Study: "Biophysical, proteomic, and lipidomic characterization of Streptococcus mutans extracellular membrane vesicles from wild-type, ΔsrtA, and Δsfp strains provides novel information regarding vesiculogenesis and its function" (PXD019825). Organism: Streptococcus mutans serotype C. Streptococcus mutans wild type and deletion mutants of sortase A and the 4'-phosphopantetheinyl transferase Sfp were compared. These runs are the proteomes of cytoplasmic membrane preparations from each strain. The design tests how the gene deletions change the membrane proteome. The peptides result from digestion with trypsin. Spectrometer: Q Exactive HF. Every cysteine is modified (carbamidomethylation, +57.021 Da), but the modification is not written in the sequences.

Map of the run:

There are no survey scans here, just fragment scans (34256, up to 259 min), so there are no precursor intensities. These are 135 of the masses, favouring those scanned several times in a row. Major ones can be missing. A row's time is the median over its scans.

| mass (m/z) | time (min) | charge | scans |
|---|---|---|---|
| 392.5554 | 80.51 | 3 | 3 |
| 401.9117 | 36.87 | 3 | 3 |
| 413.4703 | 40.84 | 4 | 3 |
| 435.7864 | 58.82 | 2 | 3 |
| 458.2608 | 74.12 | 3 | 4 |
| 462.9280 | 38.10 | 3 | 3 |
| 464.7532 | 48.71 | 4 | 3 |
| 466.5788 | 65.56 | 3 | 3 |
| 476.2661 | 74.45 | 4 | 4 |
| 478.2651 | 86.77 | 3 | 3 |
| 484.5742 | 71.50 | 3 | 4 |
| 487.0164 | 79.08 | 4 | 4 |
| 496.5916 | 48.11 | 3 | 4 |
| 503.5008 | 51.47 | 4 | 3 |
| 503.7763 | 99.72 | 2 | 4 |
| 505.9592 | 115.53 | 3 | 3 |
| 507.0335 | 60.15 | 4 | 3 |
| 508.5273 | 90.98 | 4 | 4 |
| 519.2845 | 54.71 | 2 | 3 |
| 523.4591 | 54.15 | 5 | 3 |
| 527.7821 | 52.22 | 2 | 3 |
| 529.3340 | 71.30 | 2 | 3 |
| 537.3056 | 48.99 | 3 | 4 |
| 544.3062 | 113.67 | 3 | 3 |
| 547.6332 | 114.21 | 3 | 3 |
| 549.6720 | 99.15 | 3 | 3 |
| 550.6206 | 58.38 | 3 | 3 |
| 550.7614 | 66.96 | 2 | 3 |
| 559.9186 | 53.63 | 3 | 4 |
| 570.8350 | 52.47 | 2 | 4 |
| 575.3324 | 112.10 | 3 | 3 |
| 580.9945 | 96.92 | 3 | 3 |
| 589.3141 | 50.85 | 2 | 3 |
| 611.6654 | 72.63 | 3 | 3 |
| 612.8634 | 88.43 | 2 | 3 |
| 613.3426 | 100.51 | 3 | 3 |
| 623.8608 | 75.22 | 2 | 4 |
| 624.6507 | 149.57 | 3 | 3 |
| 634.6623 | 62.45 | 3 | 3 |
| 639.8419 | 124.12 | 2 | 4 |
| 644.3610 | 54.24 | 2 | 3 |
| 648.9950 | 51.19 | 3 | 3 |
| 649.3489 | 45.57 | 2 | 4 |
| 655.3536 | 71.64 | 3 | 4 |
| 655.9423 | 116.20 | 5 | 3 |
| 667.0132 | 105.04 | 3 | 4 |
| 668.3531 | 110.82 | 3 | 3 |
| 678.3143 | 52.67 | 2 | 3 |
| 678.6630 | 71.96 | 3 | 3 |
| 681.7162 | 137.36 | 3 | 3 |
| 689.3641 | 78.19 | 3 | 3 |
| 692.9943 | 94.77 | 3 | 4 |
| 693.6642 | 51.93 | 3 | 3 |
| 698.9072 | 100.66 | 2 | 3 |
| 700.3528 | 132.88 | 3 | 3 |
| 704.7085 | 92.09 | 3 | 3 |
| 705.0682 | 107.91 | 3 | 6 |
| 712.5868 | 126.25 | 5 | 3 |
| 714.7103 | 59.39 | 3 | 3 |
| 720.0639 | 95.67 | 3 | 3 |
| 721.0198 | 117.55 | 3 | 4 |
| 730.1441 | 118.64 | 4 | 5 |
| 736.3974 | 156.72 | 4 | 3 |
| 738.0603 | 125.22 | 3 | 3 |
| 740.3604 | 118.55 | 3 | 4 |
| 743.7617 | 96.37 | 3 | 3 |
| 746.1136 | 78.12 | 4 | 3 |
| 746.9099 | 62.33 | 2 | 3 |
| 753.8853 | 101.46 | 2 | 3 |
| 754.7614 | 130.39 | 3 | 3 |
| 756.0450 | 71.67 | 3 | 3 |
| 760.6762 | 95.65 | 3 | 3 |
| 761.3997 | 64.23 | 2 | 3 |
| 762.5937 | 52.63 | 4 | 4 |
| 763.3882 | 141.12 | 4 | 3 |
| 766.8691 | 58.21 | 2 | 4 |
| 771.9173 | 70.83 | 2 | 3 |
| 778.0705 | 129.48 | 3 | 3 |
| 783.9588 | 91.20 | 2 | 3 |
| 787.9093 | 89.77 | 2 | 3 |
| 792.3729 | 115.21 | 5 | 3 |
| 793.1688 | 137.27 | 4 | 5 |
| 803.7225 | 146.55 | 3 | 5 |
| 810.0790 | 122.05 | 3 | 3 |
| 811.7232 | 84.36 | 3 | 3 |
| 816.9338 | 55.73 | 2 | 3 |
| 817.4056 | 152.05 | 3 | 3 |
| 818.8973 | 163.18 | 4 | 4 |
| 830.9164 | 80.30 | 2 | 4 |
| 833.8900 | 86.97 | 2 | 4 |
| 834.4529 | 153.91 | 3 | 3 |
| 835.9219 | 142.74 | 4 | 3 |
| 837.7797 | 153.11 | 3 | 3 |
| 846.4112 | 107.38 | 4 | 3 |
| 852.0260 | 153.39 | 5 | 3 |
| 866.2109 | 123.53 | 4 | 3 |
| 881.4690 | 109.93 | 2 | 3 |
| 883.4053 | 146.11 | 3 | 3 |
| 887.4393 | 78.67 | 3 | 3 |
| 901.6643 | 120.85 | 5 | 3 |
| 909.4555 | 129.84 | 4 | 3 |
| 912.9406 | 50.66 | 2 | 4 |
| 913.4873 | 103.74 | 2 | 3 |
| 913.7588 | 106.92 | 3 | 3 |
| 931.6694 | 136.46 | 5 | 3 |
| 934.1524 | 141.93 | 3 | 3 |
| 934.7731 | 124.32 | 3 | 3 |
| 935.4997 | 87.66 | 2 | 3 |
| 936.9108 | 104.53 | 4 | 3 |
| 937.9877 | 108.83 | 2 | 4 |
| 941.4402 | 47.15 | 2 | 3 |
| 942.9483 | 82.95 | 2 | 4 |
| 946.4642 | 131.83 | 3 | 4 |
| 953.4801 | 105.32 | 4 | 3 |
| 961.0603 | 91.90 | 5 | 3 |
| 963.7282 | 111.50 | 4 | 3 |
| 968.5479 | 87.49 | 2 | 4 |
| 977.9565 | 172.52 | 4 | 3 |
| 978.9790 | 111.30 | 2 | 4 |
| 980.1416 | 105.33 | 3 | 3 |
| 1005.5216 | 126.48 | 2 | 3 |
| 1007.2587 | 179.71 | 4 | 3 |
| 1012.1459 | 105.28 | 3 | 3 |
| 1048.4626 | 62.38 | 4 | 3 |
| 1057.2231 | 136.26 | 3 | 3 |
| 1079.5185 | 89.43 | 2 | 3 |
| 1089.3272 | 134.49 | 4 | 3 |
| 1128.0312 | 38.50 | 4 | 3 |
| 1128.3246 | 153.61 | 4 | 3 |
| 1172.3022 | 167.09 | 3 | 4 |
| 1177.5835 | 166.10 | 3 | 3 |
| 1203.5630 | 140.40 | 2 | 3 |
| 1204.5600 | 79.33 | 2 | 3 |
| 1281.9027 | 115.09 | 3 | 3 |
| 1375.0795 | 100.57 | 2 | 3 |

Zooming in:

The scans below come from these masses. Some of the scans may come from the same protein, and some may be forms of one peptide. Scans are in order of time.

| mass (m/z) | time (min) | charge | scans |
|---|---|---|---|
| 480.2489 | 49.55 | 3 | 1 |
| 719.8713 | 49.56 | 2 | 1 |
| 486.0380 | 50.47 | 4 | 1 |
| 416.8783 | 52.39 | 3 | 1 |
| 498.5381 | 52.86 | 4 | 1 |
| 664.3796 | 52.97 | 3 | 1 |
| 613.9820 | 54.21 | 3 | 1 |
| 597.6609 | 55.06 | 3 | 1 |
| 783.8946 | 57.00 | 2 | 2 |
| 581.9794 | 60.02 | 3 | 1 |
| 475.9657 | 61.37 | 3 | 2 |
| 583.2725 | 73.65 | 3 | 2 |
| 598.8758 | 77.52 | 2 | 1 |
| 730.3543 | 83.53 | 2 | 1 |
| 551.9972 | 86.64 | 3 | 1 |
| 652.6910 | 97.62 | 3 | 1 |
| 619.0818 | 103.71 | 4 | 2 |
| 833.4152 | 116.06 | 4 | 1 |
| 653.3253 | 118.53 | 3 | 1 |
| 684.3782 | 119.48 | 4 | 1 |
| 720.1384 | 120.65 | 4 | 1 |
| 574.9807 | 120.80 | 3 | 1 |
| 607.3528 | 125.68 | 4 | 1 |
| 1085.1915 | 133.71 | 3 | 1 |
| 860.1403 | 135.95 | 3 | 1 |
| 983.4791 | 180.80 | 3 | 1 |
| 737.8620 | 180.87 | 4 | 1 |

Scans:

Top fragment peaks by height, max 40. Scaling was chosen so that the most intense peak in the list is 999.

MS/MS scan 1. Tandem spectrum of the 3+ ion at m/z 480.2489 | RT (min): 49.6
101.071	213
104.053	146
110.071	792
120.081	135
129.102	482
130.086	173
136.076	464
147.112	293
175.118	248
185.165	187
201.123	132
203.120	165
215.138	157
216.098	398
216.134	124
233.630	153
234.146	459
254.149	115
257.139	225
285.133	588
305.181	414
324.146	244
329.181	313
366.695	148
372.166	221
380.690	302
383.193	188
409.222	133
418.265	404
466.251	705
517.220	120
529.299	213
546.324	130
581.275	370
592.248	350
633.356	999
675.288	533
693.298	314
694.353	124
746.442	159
Assigned peaks:
y1 +K	147.112
y2 +S	234.146
y3 +A	305.181
y4 +I	418.265
y5 +Q	546.324
y6 +S	633.356
y7 +L	746.442
b2 +HF	285.133
b3 +S	372.166
b5 +YG	592.248
b6 +T	693.298
y1-H2O	129.102
y1-NH3	130.086
y2-H2O	216.134
y4-NH3++	201.123
y5-NH3	529.299
b4-H2O	517.220
b6-H2O	675.288
a2	257.139
TL internal	215.138
SQ internal	216.098
LSQ internal	329.181
imm(Q)	101.071
imm(H)	110.071
imm(F)	120.081
imm(Y)	136.076
Candidates: {"HFSYGTLSQIASK": "near certain"}
Source protein: Protein DltD (dlt4, Q7BU39)

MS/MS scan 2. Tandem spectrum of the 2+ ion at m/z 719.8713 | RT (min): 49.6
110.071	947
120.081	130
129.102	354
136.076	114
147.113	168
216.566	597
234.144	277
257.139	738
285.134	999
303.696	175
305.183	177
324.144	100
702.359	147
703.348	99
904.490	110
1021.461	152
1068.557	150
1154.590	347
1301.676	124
Same neutral mass as scan 1, in a different charge state and at about the same time. Shared peaks include scan 1's b2, y1, y2 and y3.
Assigned peaks:
y1 +K	147.113
y2 +S	234.144
y3 +A	305.183
y11	1154.590
y12 +F	1301.676
b2 +HF	285.134
b9	1021.461
y1-H2O	129.102
a2	257.139
imm(H)	110.071
imm(F)	120.081
imm(Y)	136.076
Candidates: {"HFSYGTLSQIASK": "near certain"}
Source protein: Protein DltD (dlt4, Q7BU39)

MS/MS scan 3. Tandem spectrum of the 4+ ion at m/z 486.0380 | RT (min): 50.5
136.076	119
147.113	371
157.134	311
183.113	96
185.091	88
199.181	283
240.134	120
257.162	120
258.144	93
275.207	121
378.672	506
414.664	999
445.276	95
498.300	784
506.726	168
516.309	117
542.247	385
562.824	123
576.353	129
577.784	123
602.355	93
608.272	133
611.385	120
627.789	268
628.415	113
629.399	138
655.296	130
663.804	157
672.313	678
Assigned peaks:
y1 +K	147.113
y2 +K	275.207
y5 +GMI	576.353
b4	498.300
b5 +I	611.385
b10++	562.824
Candidates: {"RLLDIKPSSNLQGMIKK": "very likely"}
Source protein: Protein DltD (dlt4, Q7BU39)

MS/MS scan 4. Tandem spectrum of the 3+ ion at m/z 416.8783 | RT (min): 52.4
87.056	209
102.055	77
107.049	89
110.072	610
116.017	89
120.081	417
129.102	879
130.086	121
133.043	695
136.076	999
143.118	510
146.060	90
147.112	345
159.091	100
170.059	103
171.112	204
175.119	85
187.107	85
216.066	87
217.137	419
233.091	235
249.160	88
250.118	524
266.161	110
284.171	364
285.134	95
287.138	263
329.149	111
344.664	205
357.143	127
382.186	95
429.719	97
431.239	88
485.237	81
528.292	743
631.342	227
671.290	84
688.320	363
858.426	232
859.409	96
Assigned peaks:
y1 +K	147.112
y2 +H	284.171
y3 +F	431.239
y4 +P	528.292
y5 +C	688.320
y5++	344.664
y7 +GL	858.426
y7++	429.719
y1-H2O	129.102
y1-NH3	130.086
y2-H2O	266.161
y5-NH3	671.290
a1	87.056
a2	250.118
LG-CO internal	143.118
LG internal	171.112
FH internal	285.134
PFH internal	382.186
imm(H)	110.072
imm(F)	120.081
imm(C(cam))	133.043
imm(Y)	136.076
Candidates: {"NYLGLCPFHK": "near certain"}
Source protein: DNA primase (dnaG, Q8DUS6)

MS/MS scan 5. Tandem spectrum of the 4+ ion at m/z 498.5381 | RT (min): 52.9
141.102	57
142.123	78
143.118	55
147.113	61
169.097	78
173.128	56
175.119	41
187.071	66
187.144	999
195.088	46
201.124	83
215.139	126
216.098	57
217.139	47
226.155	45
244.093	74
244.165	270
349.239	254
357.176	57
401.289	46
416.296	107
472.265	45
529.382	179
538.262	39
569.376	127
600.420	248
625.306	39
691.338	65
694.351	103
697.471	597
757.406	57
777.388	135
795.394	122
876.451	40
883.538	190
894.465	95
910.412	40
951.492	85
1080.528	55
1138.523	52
Assigned peaks:
y1 +K	147.113
y3 +IR	416.296
y4 +I	529.382
y5 +A	600.420
y6 +P	697.471
y6++	349.239
y8 +GE	883.538
b2 +TI	215.139
a2	187.144
PA-CO internal	141.102
PA internal	169.097
VT-CO internal	173.128
EG internal	187.071
GH internal	195.088
VT internal	201.124
Candidates: {"TITIGHEGVTVGEPAIIRK": "very likely"}
Source protein: Peptide synthetase (SMU_1345c, Q8DTJ2)

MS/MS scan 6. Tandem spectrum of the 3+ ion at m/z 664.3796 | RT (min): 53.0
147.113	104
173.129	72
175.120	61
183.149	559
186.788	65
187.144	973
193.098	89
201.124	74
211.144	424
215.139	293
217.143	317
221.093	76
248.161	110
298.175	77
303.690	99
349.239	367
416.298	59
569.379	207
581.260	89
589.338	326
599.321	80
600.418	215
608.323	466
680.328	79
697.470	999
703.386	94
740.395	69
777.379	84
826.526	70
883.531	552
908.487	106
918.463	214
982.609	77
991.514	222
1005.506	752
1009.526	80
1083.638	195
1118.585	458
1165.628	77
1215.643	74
Same neutral mass as scan 5, at another charge and at about the same time. The peaks in common include scan 5's b2, y1, y3, y5, y6, y6++ and y8.
Assigned peaks:
y1 +K	147.113
y3 +IR	416.298
y5 +AI	600.418
y6 +P	697.470
y6++	349.239
y7 +E	826.526
y8 +G	883.531
y9 +V	982.609
y10 +T	1083.638
b2 +TI	215.139
b9	908.487
b10 +T	1009.526
b12 +VG	1165.628
b3-H2O	298.175
b10-H2O	991.514
a2	187.144
VT-CO internal	173.129
VT internal	201.124
Candidates: {"TITIGHEGVTVGEPAIIRK": "near certain"}
Source protein: Peptide synthetase (SMU_1345c, Q8DTJ2)
Probably co-isolated: LPLSSQNPMLTK, 2+, precursor 664.87. Ions: b2 211.144, y2 248.161, y5 589.338, y6 703.386, b7 740.395, y9 1005.506, y10 1118.585, y11 1215.643

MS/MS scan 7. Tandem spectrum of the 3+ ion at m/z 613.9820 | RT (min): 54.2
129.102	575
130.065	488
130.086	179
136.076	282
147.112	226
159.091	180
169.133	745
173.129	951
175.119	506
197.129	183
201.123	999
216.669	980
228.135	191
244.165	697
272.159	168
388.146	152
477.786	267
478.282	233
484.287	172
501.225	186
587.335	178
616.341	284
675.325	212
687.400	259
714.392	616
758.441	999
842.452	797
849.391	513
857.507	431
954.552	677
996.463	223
Assigned peaks:
y1 +K	147.112
y2 +P	244.165
y7	675.325
y9 +SS	849.391
y10 +F	996.463
b4	484.287
b6 +MV	714.392
b7 +Q	842.452
y1-H2O	129.102
y1-NH3	130.086
Candidates: {"DRIVMVQFSSGSTGEPK with an M+2 precursor": "very likely"}
Source protein: Peptide synthetase (SMU_1345c, Q8DTJ2)

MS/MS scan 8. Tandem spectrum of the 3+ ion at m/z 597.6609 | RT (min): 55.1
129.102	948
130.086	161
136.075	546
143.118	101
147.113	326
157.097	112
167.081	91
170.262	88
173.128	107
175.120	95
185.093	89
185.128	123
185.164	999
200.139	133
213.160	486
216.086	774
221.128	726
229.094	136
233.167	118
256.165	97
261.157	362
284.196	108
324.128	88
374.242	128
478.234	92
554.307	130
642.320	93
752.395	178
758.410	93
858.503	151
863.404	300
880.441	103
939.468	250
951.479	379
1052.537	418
Assigned peaks:
y1 +K	147.113
y2 +N	261.157
y3 +I	374.242
y6 +NTY	752.395
y7 +Q	880.441
y8 +A	951.479
y9 +T	1052.537
b2 +VI	213.160
b3 +A	284.196
y1-H2O	129.102
y1-NH3	130.086
a2	185.164
SP-CO internal	157.097
SP-H2O internal	167.081
SP internal	185.093
IA internal	185.128
IAA internal	256.165
imm(Y)	136.075
Candidates: {"VIAASPSITAQNTYINK": "near certain"}
Source protein: DNA primase (dnaG, Q8DUS6)

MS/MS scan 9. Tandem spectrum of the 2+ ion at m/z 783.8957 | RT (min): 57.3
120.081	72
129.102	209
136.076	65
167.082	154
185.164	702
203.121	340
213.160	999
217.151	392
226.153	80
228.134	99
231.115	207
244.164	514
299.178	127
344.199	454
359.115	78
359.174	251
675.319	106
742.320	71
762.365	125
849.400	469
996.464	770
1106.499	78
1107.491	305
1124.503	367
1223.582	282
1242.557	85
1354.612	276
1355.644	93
Assigned peaks:
y2 +PK	244.164
y7	675.319
y8 +S	762.365
y9 +S	849.400
y10 +F	996.464
y11 +Q	1124.503
y12 +V	1223.582
y13 +M	1354.612
b2 +IV	213.160
b3 +M	344.199
y1-H2O	129.102
y2-H2O	226.153
y11-H2O	1106.499
y11-NH3	1107.491
a2	185.164
VM-CO internal	203.121
VQ internal	228.134
VM internal	231.115
MVQ internal	359.174
imm(F)	120.081
Candidates: {"IVMVQFSSGSTGEPK": "near certain"}
Source protein: Peptide synthetase (SMU_1345c, Q8DTJ2)

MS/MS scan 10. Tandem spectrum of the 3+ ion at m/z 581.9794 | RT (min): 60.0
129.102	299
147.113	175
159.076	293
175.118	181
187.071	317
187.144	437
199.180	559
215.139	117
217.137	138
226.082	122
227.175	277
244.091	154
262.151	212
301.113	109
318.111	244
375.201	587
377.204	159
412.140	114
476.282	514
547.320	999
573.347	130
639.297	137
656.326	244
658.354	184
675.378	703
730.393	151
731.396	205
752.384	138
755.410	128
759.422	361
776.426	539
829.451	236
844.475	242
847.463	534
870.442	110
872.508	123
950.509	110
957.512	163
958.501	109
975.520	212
Assigned peaks:
y1 +R	175.118
y2 +S	262.151
y4 +TI	476.282
y5 +A	547.320
y6 +Q	675.378
y7 +T	776.426
y8 +A	847.463
y9 +Q	975.520
b2 +LL	227.175
b6	656.326
y6-NH3	658.354
y8-H2O	829.451
y9-H2O	957.512
y9-NH3	958.501
b6-NH3	639.297
b7-NH3	752.384
a2	199.180
EG-CO internal	159.076
EG internal	187.071
TI-CO internal	187.144
TI internal	215.139
EN-H2O internal	226.082
EN internal	244.091
NEG internal	301.113
Candidates: {"LLENEGLQATQATISR": "near certain"}
Source protein: a variant or close relative of Arginine repressor (argR, A0AAX1K169)

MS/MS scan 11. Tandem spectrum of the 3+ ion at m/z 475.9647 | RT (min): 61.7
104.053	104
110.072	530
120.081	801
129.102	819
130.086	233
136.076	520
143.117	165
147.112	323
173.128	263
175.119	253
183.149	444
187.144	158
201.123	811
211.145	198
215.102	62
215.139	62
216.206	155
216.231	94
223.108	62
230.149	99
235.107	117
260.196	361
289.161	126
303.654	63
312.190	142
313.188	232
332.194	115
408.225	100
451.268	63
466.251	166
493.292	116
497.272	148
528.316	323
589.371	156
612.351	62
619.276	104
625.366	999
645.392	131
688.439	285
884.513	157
Assigned peaks:
y1 +K	147.112
y3 +NA	332.194
y5 +PV	528.316
y6 +P	625.366
y6++	313.188
b2 +TK	230.149
b5 +VIF	589.371
b6 +V	688.439
y1-H2O	129.102
y1-NH3	130.086
y2-NH3	201.123
b3-NH3	312.190
IP-CO internal	183.149
IP internal	211.145
PPVN internal	408.225
imm(F)	120.081
Candidates: {"TKVIFVIPPVNAK": "near certain"}
Source protein: Protein DltD (dlt4, Q7BU39)

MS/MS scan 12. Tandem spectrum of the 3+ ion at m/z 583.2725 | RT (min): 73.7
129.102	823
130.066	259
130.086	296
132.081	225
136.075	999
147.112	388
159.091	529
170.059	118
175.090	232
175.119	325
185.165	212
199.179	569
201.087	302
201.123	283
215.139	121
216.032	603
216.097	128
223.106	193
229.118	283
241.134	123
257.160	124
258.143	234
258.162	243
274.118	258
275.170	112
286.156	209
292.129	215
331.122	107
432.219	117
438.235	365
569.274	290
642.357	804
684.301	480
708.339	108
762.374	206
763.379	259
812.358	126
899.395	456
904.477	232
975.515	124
Assigned peaks:
y1 +K	147.112
y2 +Q	275.170
y3 +Y	438.235
y4 +M	569.274
y5 +D	684.301
y6 +Q	812.358
y7 +S	899.395
b2 +WV	286.156
y1-H2O	129.102
y1-NH3	130.086
y2-H2O	257.160
y2-NH3	258.143
a2	258.162
SQD internal	331.122
imm(Y)	136.075
imm(W)	159.091
Candidates: {"WVEYTGLSQDMYQK": "near certain"}
Source protein: Protein DltD (dlt4, Q7BU39)

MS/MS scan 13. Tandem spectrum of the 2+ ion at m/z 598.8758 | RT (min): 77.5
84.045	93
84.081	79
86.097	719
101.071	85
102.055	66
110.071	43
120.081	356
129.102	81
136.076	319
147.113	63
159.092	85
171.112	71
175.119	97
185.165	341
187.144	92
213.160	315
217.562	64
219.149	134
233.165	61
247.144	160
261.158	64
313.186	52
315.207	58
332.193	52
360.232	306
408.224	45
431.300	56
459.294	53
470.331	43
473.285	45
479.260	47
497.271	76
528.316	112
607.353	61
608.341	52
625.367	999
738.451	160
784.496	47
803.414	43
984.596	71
Against scan 11, this peptide measures about 229.14 Da lighter. Recurring here: scan 11's y1, y3, y5, y6 and y6++. Shifted by that mass: that scan's b5 to 360.232 (b3 here), b6 to 459.294 (b4 here).
Assigned peaks:
y1 +K	147.113
y3 +NA	332.193
y5 +PV	528.316
y6 +P	625.367
y6++	313.186
y7 +I	738.451
y9 +FV	984.596
b2 +VI	213.160
b3 +F	360.232
b4 +V	459.294
y1-H2O	129.102
y6-NH3	608.341
a2	185.165
a4	431.300
FV-CO internal	219.149
IF-CO internal	233.165
FV internal	247.144
IF internal	261.158
PPVN internal	408.224
PPVNA internal	479.260
imm(K-NH3)	84.081
imm(L/I)	86.097
imm(F)	120.081
Candidates: {"VIFVIPPVNAK": "near certain"}
Source protein: Protein DltD (dlt4, Q7BU39)

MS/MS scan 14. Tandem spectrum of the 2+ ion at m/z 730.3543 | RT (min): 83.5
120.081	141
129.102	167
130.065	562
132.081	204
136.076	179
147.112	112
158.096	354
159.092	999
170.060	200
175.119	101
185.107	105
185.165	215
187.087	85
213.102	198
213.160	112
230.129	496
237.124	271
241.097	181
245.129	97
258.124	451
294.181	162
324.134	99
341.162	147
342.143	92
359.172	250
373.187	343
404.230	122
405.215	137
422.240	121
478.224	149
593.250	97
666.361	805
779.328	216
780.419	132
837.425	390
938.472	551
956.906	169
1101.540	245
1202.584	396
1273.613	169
Assigned peaks:
y1 +K	147.112
y2 +F	294.181
y3 +Q	422.240
y5 +PF	666.361
y7 +GN	837.425
y8 +T	938.472
y9 +Y	1101.540
y10 +T	1202.584
y11 +A	1273.613
b2 +WA	258.124
b3 +T	359.172
y1-H2O	129.102
y3-H2O	404.230
y3-NH3	405.215
b3-H2O	341.162
a2	230.129
PF internal	245.129
PFQ internal	373.187
imm(F)	120.081
imm(Y)	136.076
imm(W)	159.092
Candidates: {"WATYTGNPFQFK": "near certain"}
Source protein: Protein DltD (dlt4, Q7BU39)

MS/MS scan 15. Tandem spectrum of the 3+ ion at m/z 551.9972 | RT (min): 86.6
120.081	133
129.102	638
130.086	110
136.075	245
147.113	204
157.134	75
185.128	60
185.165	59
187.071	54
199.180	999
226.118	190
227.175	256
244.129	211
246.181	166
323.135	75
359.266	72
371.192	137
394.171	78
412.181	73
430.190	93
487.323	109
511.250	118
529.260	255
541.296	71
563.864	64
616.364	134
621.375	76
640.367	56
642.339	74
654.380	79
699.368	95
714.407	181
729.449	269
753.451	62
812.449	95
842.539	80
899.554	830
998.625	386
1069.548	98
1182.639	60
Assigned peaks: no assignments
Candidates: no reliable match

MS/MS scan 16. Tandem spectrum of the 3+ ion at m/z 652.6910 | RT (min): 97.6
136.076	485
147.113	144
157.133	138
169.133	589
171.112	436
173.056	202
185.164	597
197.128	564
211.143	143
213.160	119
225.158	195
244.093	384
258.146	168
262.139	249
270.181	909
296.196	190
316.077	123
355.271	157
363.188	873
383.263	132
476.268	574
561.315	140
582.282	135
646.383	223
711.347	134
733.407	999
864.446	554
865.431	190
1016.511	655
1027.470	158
Assigned peaks:
y1 +K	147.113
y2 +D	262.139
y3 +T	363.188
y4 +I	476.268
y6 +GI	646.383
y7 +S	733.407
y8 +M	864.446
y11++ +GNQ	582.282
b2 +IG	171.112
b3 +V	270.181
b4 +L	383.263
a4	355.271
PV-CO internal	169.133
DG internal	173.056
VL-CO internal	185.164
PV internal	197.128
LP internal	211.143
VL internal	213.160
SGI internal	258.146
PVV internal	296.196
Candidates: {"IGVLPVVDGNQMSGIITDK": "very likely"}
Source protein: CBS domain-containing protein (IGS65_000445, A0AAX1K3D0)

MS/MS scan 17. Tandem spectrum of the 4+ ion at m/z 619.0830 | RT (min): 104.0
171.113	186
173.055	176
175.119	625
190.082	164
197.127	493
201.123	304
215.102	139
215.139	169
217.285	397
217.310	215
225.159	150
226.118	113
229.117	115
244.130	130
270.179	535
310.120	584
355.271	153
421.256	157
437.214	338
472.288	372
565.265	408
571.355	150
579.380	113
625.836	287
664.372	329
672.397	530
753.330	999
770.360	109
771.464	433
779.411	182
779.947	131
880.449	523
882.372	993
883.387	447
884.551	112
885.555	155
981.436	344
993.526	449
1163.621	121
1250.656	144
Compared with scan 16, the neutral mass is about 517.25 Da heavier. The peaks in common include that scan's b2 and b3. Shifted by that mass: that scan's y1 to 664.372 (y5 here), y3 to 880.449 (y7 here), y4 to 993.526 (y8 here), y6 to 1163.621 (y10 here), y7 to 1250.656 (y11 here).
Assigned peaks:
y1 +R	175.119
y3 +VF	421.256
y5 +KD	664.372
y6 +D	779.411
y7 +T	880.449
y8 +I	993.526
y10 +GI	1163.621
y11 +S	1250.656
y11++	625.836
b2 +IG	171.113
b3 +V	270.179
b6 +LPV	579.380
Candidates: {"IGVLPVVDGNQMSGIITDKDVFR": "near certain"}
Source protein: CBS domain-containing protein (IGS65_000445, A0AAX1K3D0)
Probably co-isolated: GMETELDVVEGMQFDR, 3+, precursor 619.28. Ions: y3 437.214, y4 565.265, y6 753.330, y7 882.372, y8 981.436

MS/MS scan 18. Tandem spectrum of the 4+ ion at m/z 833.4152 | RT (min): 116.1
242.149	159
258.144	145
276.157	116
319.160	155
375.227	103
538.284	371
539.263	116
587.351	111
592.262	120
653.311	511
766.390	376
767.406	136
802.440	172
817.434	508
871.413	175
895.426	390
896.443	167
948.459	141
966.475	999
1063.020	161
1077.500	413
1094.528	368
Assigned peaks:
y2 +EK	276.157
y3 +V	375.227
y4 +Y	538.284
y5 +D	653.311
y6 +I	766.390
y7 +E	895.426
y8 +A	966.475
y9 +Q	1094.528
y2-H2O	258.144
y8-H2O	948.459
y9-NH3	1077.500
y9-NH3++	539.263
LQ internal	242.149
Candidates: {"ISSAEFWIEHLKPENIDNLQAEIDYVEK": "very likely"}
Source protein: DNA primase (dnaG, Q8DUS6)

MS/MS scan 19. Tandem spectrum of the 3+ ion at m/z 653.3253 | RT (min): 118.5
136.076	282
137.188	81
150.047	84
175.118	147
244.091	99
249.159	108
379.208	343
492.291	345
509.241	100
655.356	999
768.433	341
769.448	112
Assigned peaks:
y1 +R	175.118
y3 +FG	379.208
y4 +I	492.291
y5 +Y	655.356
y6 +L	768.433
DQ internal	244.091
imm(Y)	136.076
Candidates: {"TGDQGLIFDNELYIFGR": "very likely"}
Source protein: Peptide synthetase (SMU_1345c, Q8DTJ2)

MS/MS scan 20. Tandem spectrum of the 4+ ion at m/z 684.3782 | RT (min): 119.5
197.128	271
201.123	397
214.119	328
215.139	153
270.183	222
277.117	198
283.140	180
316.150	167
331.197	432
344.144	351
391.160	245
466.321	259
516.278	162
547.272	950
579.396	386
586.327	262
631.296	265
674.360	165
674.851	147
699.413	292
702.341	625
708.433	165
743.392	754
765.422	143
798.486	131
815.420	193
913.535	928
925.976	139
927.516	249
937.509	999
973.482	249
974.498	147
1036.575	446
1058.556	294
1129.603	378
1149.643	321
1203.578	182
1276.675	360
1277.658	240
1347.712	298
Assigned peaks:
y3 +PSK	331.197
y5 +AN	516.278
y6 +D	631.296
y6++	316.150
y7 +A	702.341
y8 +I	815.420
y10 +GT	973.482
y12 +TE	1203.578
b4	466.321
b5 +I	579.396
b6 +E	708.433
b8 +ND	937.509
b9 +V	1036.575
b10 +L	1149.643
y4-H2O++	214.119
ANP internal	283.140
Candidates: {"RLPVIENDVLVGLLTEGTIADANPSK": "near certain"}
Source protein: CBS domain-containing protein (IGS65_000445, A0AAX1K3D0)
Probably co-isolated: TVFENIAFAMEVIGEKPR, 3+, precursor 684.36. Ions: b2 201.123, y5 586.327, y6 699.413, y8 927.516, y9 1058.556, y10 1129.603

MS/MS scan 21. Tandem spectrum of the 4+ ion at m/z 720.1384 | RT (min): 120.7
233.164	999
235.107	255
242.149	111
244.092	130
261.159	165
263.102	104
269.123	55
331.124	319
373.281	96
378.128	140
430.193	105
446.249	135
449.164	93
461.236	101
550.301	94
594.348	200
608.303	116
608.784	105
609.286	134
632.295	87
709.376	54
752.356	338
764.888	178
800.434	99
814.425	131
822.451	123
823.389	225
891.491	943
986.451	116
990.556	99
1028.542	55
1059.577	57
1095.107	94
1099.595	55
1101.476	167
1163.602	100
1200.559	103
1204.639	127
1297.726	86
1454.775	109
Assigned peaks:
y3 +LLK	373.281
y8	891.491
y8++	446.249
y9 +V	990.556
y11 +DV	1204.639
b2 +FI	261.159
a2	233.164
AGL internal	242.149
PGN internal	269.123
SDQ internal	331.124
SDQV internal	430.193
Candidates: {"FISDQVAGLEHLIHIDVVPGNSYLLK": "toss-up"}
Source protein: Arginine repressor (argR, A0AAX1K169), if the peptide is right
Probably co-isolated: SVDSSIQIQVDYAGSFGDAAK, 3+, precursor 720.01. Ions: y5 461.236, y6 608.303, y8 752.356, y9 823.389, y10 986.451, y11 1101.476

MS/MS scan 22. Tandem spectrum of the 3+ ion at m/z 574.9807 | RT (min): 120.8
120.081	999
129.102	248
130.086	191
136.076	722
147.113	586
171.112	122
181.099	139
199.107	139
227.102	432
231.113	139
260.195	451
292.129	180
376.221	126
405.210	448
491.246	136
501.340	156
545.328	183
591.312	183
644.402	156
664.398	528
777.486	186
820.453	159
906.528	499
Assigned peaks:
y1 +K	147.113
y2 +L	260.195
y4 +QI	501.340
y5 +Y	664.398
y6 +L	777.486
y7 +E	906.528
y1-H2O	129.102
y1-NH3	130.086
b2-H2O	231.113
TP-CO internal	171.112
TP-H2O internal	181.099
TP internal	199.107
PE internal	227.102
YQ internal	292.129
LYQ internal	405.210
imm(F)	120.081
imm(Y)	136.076
Candidates: {"FTTPELQELYQILK": "very likely"}
Source protein: DNA primase (dnaG, Q8DUS6)

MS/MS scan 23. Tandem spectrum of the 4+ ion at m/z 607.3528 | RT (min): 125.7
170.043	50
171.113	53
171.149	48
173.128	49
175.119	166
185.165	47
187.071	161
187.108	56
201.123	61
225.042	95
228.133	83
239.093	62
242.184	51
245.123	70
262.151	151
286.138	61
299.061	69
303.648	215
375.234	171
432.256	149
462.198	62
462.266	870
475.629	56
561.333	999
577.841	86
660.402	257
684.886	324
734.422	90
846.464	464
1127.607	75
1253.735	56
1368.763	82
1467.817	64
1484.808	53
Assigned peaks:
y1 +R	175.119
y2 +S	262.151
y3 +L	375.234
y4 +S	462.266
y5 +V	561.333
y6 +V	660.402
y8 +GE	846.464
b2 +IK	242.184
b10++	577.841
b11 +V	1253.735
b12 +D	1368.763
b12++	684.886
b13 +V	1467.817
b13++	734.422
y2-NH3	245.123
IG internal	171.113
SI-CO internal	173.128
GE internal	187.071
VS internal	187.108
SI internal	201.123
IN internal	228.133
GEV internal	286.138
Candidates: {"IKEIKDSINIVDVIGEVVSLSR": "near certain"}
Source protein: DNA primase (dnaG, Q8DUS6)

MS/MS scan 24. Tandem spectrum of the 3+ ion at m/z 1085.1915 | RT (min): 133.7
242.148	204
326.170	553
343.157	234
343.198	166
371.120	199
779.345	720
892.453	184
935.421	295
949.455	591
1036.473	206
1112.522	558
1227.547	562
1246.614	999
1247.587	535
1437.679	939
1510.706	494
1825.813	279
Assigned peaks:
y6	779.345
y8 +GL	949.455
y9 +Y	1112.522
y10 +D	1227.547
y12 +PI	1437.679
y16	1825.813
b3 +IND	343.157
PID internal	326.170
Candidates: {"INDVDLSSINMIIN(+0.98)GSEPIDYGLCEELTK": "likely", "INDVDLSSINMIINGSEPIDYGLCEELTK with an M+1 precursor": "long shot"}
Source protein: Peptide synthetase (SMU_1345c, Q8DTJ2)

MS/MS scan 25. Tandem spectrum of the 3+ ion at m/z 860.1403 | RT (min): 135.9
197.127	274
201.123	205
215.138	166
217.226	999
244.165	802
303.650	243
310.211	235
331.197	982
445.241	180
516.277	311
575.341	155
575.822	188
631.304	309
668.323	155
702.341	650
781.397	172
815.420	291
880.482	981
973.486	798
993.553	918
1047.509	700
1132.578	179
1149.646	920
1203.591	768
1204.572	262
Relative to scan 20, this peptide measures about 156.08 Da lighter. The peaks in common include scan 20's y3, y5, y6, y7, y8, y10 and y12. Moved by the same mass: scan 20's b9 to 880.482 (b8 here), b10 to 993.553 (b9 here).
Assigned peaks:
y3 +PSK	331.197
y4 +N	445.241
y5 +A	516.277
y6 +D	631.304
y7 +A	702.341
y8 +I	815.420
y10 +GT	973.486
y12 +TE	1203.591
b3 +LPV	310.211
b7	781.397
b8 +V	880.482
b9 +L	993.553
b11 +VG	1149.646
PV internal	197.127
LT internal	215.138
PVIEND internal	668.323
Candidates: {"LPVIENDVLVGLLTEGTIADANPSK": "near certain"}
Source protein: CBS domain-containing protein (IGS65_000445, A0AAX1K3D0)

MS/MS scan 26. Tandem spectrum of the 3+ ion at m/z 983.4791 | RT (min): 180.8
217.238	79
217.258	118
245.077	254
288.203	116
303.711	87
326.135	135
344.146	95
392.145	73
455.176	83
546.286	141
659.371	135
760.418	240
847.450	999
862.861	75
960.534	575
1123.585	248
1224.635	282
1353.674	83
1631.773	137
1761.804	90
Assigned peaks:
y2 +LR	288.203
y4 +EE	546.286
y5 +I	659.371
y6 +T	760.418
y7 +S	847.450
y8 +I	960.534
y9 +Y	1123.585
y10 +T	1224.635
y11 +E	1353.674
y13 +DY	1631.773
b3 +EVD	344.146
b3-H2O	326.135
b4-H2O	455.176
DE internal	245.077
DEF internal	392.145
Candidates: {"EVDEFLDDIIKDYETYISTIEELR": "very likely"}
Source protein: Cell cycle protein GpsB (gpsB, Q8DVL1)

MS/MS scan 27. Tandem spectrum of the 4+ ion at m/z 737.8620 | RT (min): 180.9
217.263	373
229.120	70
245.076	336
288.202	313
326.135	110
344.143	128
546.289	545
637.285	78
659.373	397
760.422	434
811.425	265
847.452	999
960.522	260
Same neutral mass as scan 26, at another charge and at about the same time. Recurring here: that scan's b3, y2, y4, y5, y6, y7 and y8.
Assigned peaks:
y2 +LR	288.202
y4 +EE	546.289
y5 +I	659.373
y6 +T	760.422
y7 +S	847.452
y8 +I	960.522
b2 +EV	229.120
b3 +D	344.143
b3-H2O	326.135
DE internal	245.076
Candidates: {"EVDEFLDDIIKDYETYISTIEELR": "very likely"}
Source protein: Cell cycle protein GpsB (gpsB, Q8DVL1)

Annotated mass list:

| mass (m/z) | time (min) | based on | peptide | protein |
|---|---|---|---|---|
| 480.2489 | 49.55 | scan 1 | HFSYGTLSQIASK | dlt4 |
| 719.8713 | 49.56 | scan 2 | HFSYGTLSQIASK | dlt4 |
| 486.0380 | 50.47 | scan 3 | RLLDIKPSSNLQGMIKK | dlt4 |
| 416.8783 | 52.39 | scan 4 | NYLGLCPFHK | dnaG |
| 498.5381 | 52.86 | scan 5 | TITIGHEGVTVGEPAIIRK | Peptide synthetase (Q8DTJ2) |
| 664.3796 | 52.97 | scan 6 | TITIGHEGVTVGEPAIIRK | Peptide synthetase (Q8DTJ2) |
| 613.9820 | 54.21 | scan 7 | DRIVMVQFSSGSTGEPK with an M+2 precursor | Peptide synthetase (Q8DTJ2) |
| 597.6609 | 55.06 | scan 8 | VIAASPSITAQNTYINK | dnaG |
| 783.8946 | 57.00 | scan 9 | IVMVQFSSGSTGEPK | Peptide synthetase (Q8DTJ2) |
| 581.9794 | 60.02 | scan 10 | LLENEGLQATQATISR | a variant or close relative of argR |
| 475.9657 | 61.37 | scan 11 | TKVIFVIPPVNAK | dlt4 |
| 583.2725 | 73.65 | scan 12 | WVEYTGLSQDMYQK | dlt4 |
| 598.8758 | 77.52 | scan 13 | VIFVIPPVNAK | dlt4 |
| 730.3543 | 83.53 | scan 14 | WATYTGNPFQFK | dlt4 |
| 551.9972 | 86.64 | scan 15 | unknown | - |
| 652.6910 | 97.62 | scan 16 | IGVLPVVDGNQMSGIITDK | CBS domain-containing protein (A0AAX1K3D0) |
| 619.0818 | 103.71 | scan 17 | IGVLPVVDGNQMSGIITDKDVFR | CBS domain-containing protein (A0AAX1K3D0) |
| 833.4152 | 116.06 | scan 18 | ISSAEFWIEHLKPENIDNLQAEIDYVEK | dnaG |
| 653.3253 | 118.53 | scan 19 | TGDQGLIFDNELYIFGR | Peptide synthetase (Q8DTJ2) |
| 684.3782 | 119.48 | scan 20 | RLPVIENDVLVGLLTEGTIADANPSK | CBS domain-containing protein (A0AAX1K3D0) |
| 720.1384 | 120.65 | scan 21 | FISDQVAGLEHLIHIDVVPGNSYLLK (uncertain) | argR, if the peptide is right |
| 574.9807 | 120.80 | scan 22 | FTTPELQELYQILK | dnaG |
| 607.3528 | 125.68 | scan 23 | IKEIKDSINIVDVIGEVVSLSR | dnaG |
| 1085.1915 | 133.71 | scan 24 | INDVDLSSINMIIN(+0.98)GSEPIDYGLCEELTK (uncertain) | Peptide synthetase (Q8DTJ2) |
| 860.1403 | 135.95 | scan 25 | LPVIENDVLVGLLTEGTIADANPSK | CBS domain-containing protein (A0AAX1K3D0) |
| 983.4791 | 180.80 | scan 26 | EVDEFLDDIIKDYETYISTIEELR | gpsB |
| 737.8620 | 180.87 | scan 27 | EVDEFLDDIIKDYETYISTIEELR | gpsB |

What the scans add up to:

- Scans 1, 2, 3, 11, 12, 13 and 14: 6 peptides of Protein DltD (dlt4, Q7BU39). These scans cover residues 173-189, 241-253, 312-338 and 410-421 of its 421 residues.
- Scans 4, 8, 18, 22 and 23: 5 peptides of DNA primase (dnaG, Q8DUS6). These scans cover residues 8-29, 33-42, 364-391, 395-411 and 491-504 of its 592 residues.
- Scans 5, 6, 7, 9, 19 and 24: 5 peptides of Peptide synthetase (SMU_1345c, Q8DTJ2). These scans cover residues 145-161, 261-289, 325-343 and 410-426 of its 633 residues.
- Scans 16, 17, 20 and 25: 4 peptides of CBS domain-containing protein (IGS65_000445, A0AAX1K3D0). These scans cover residues 34-59 and 106-128 of its 219 residues.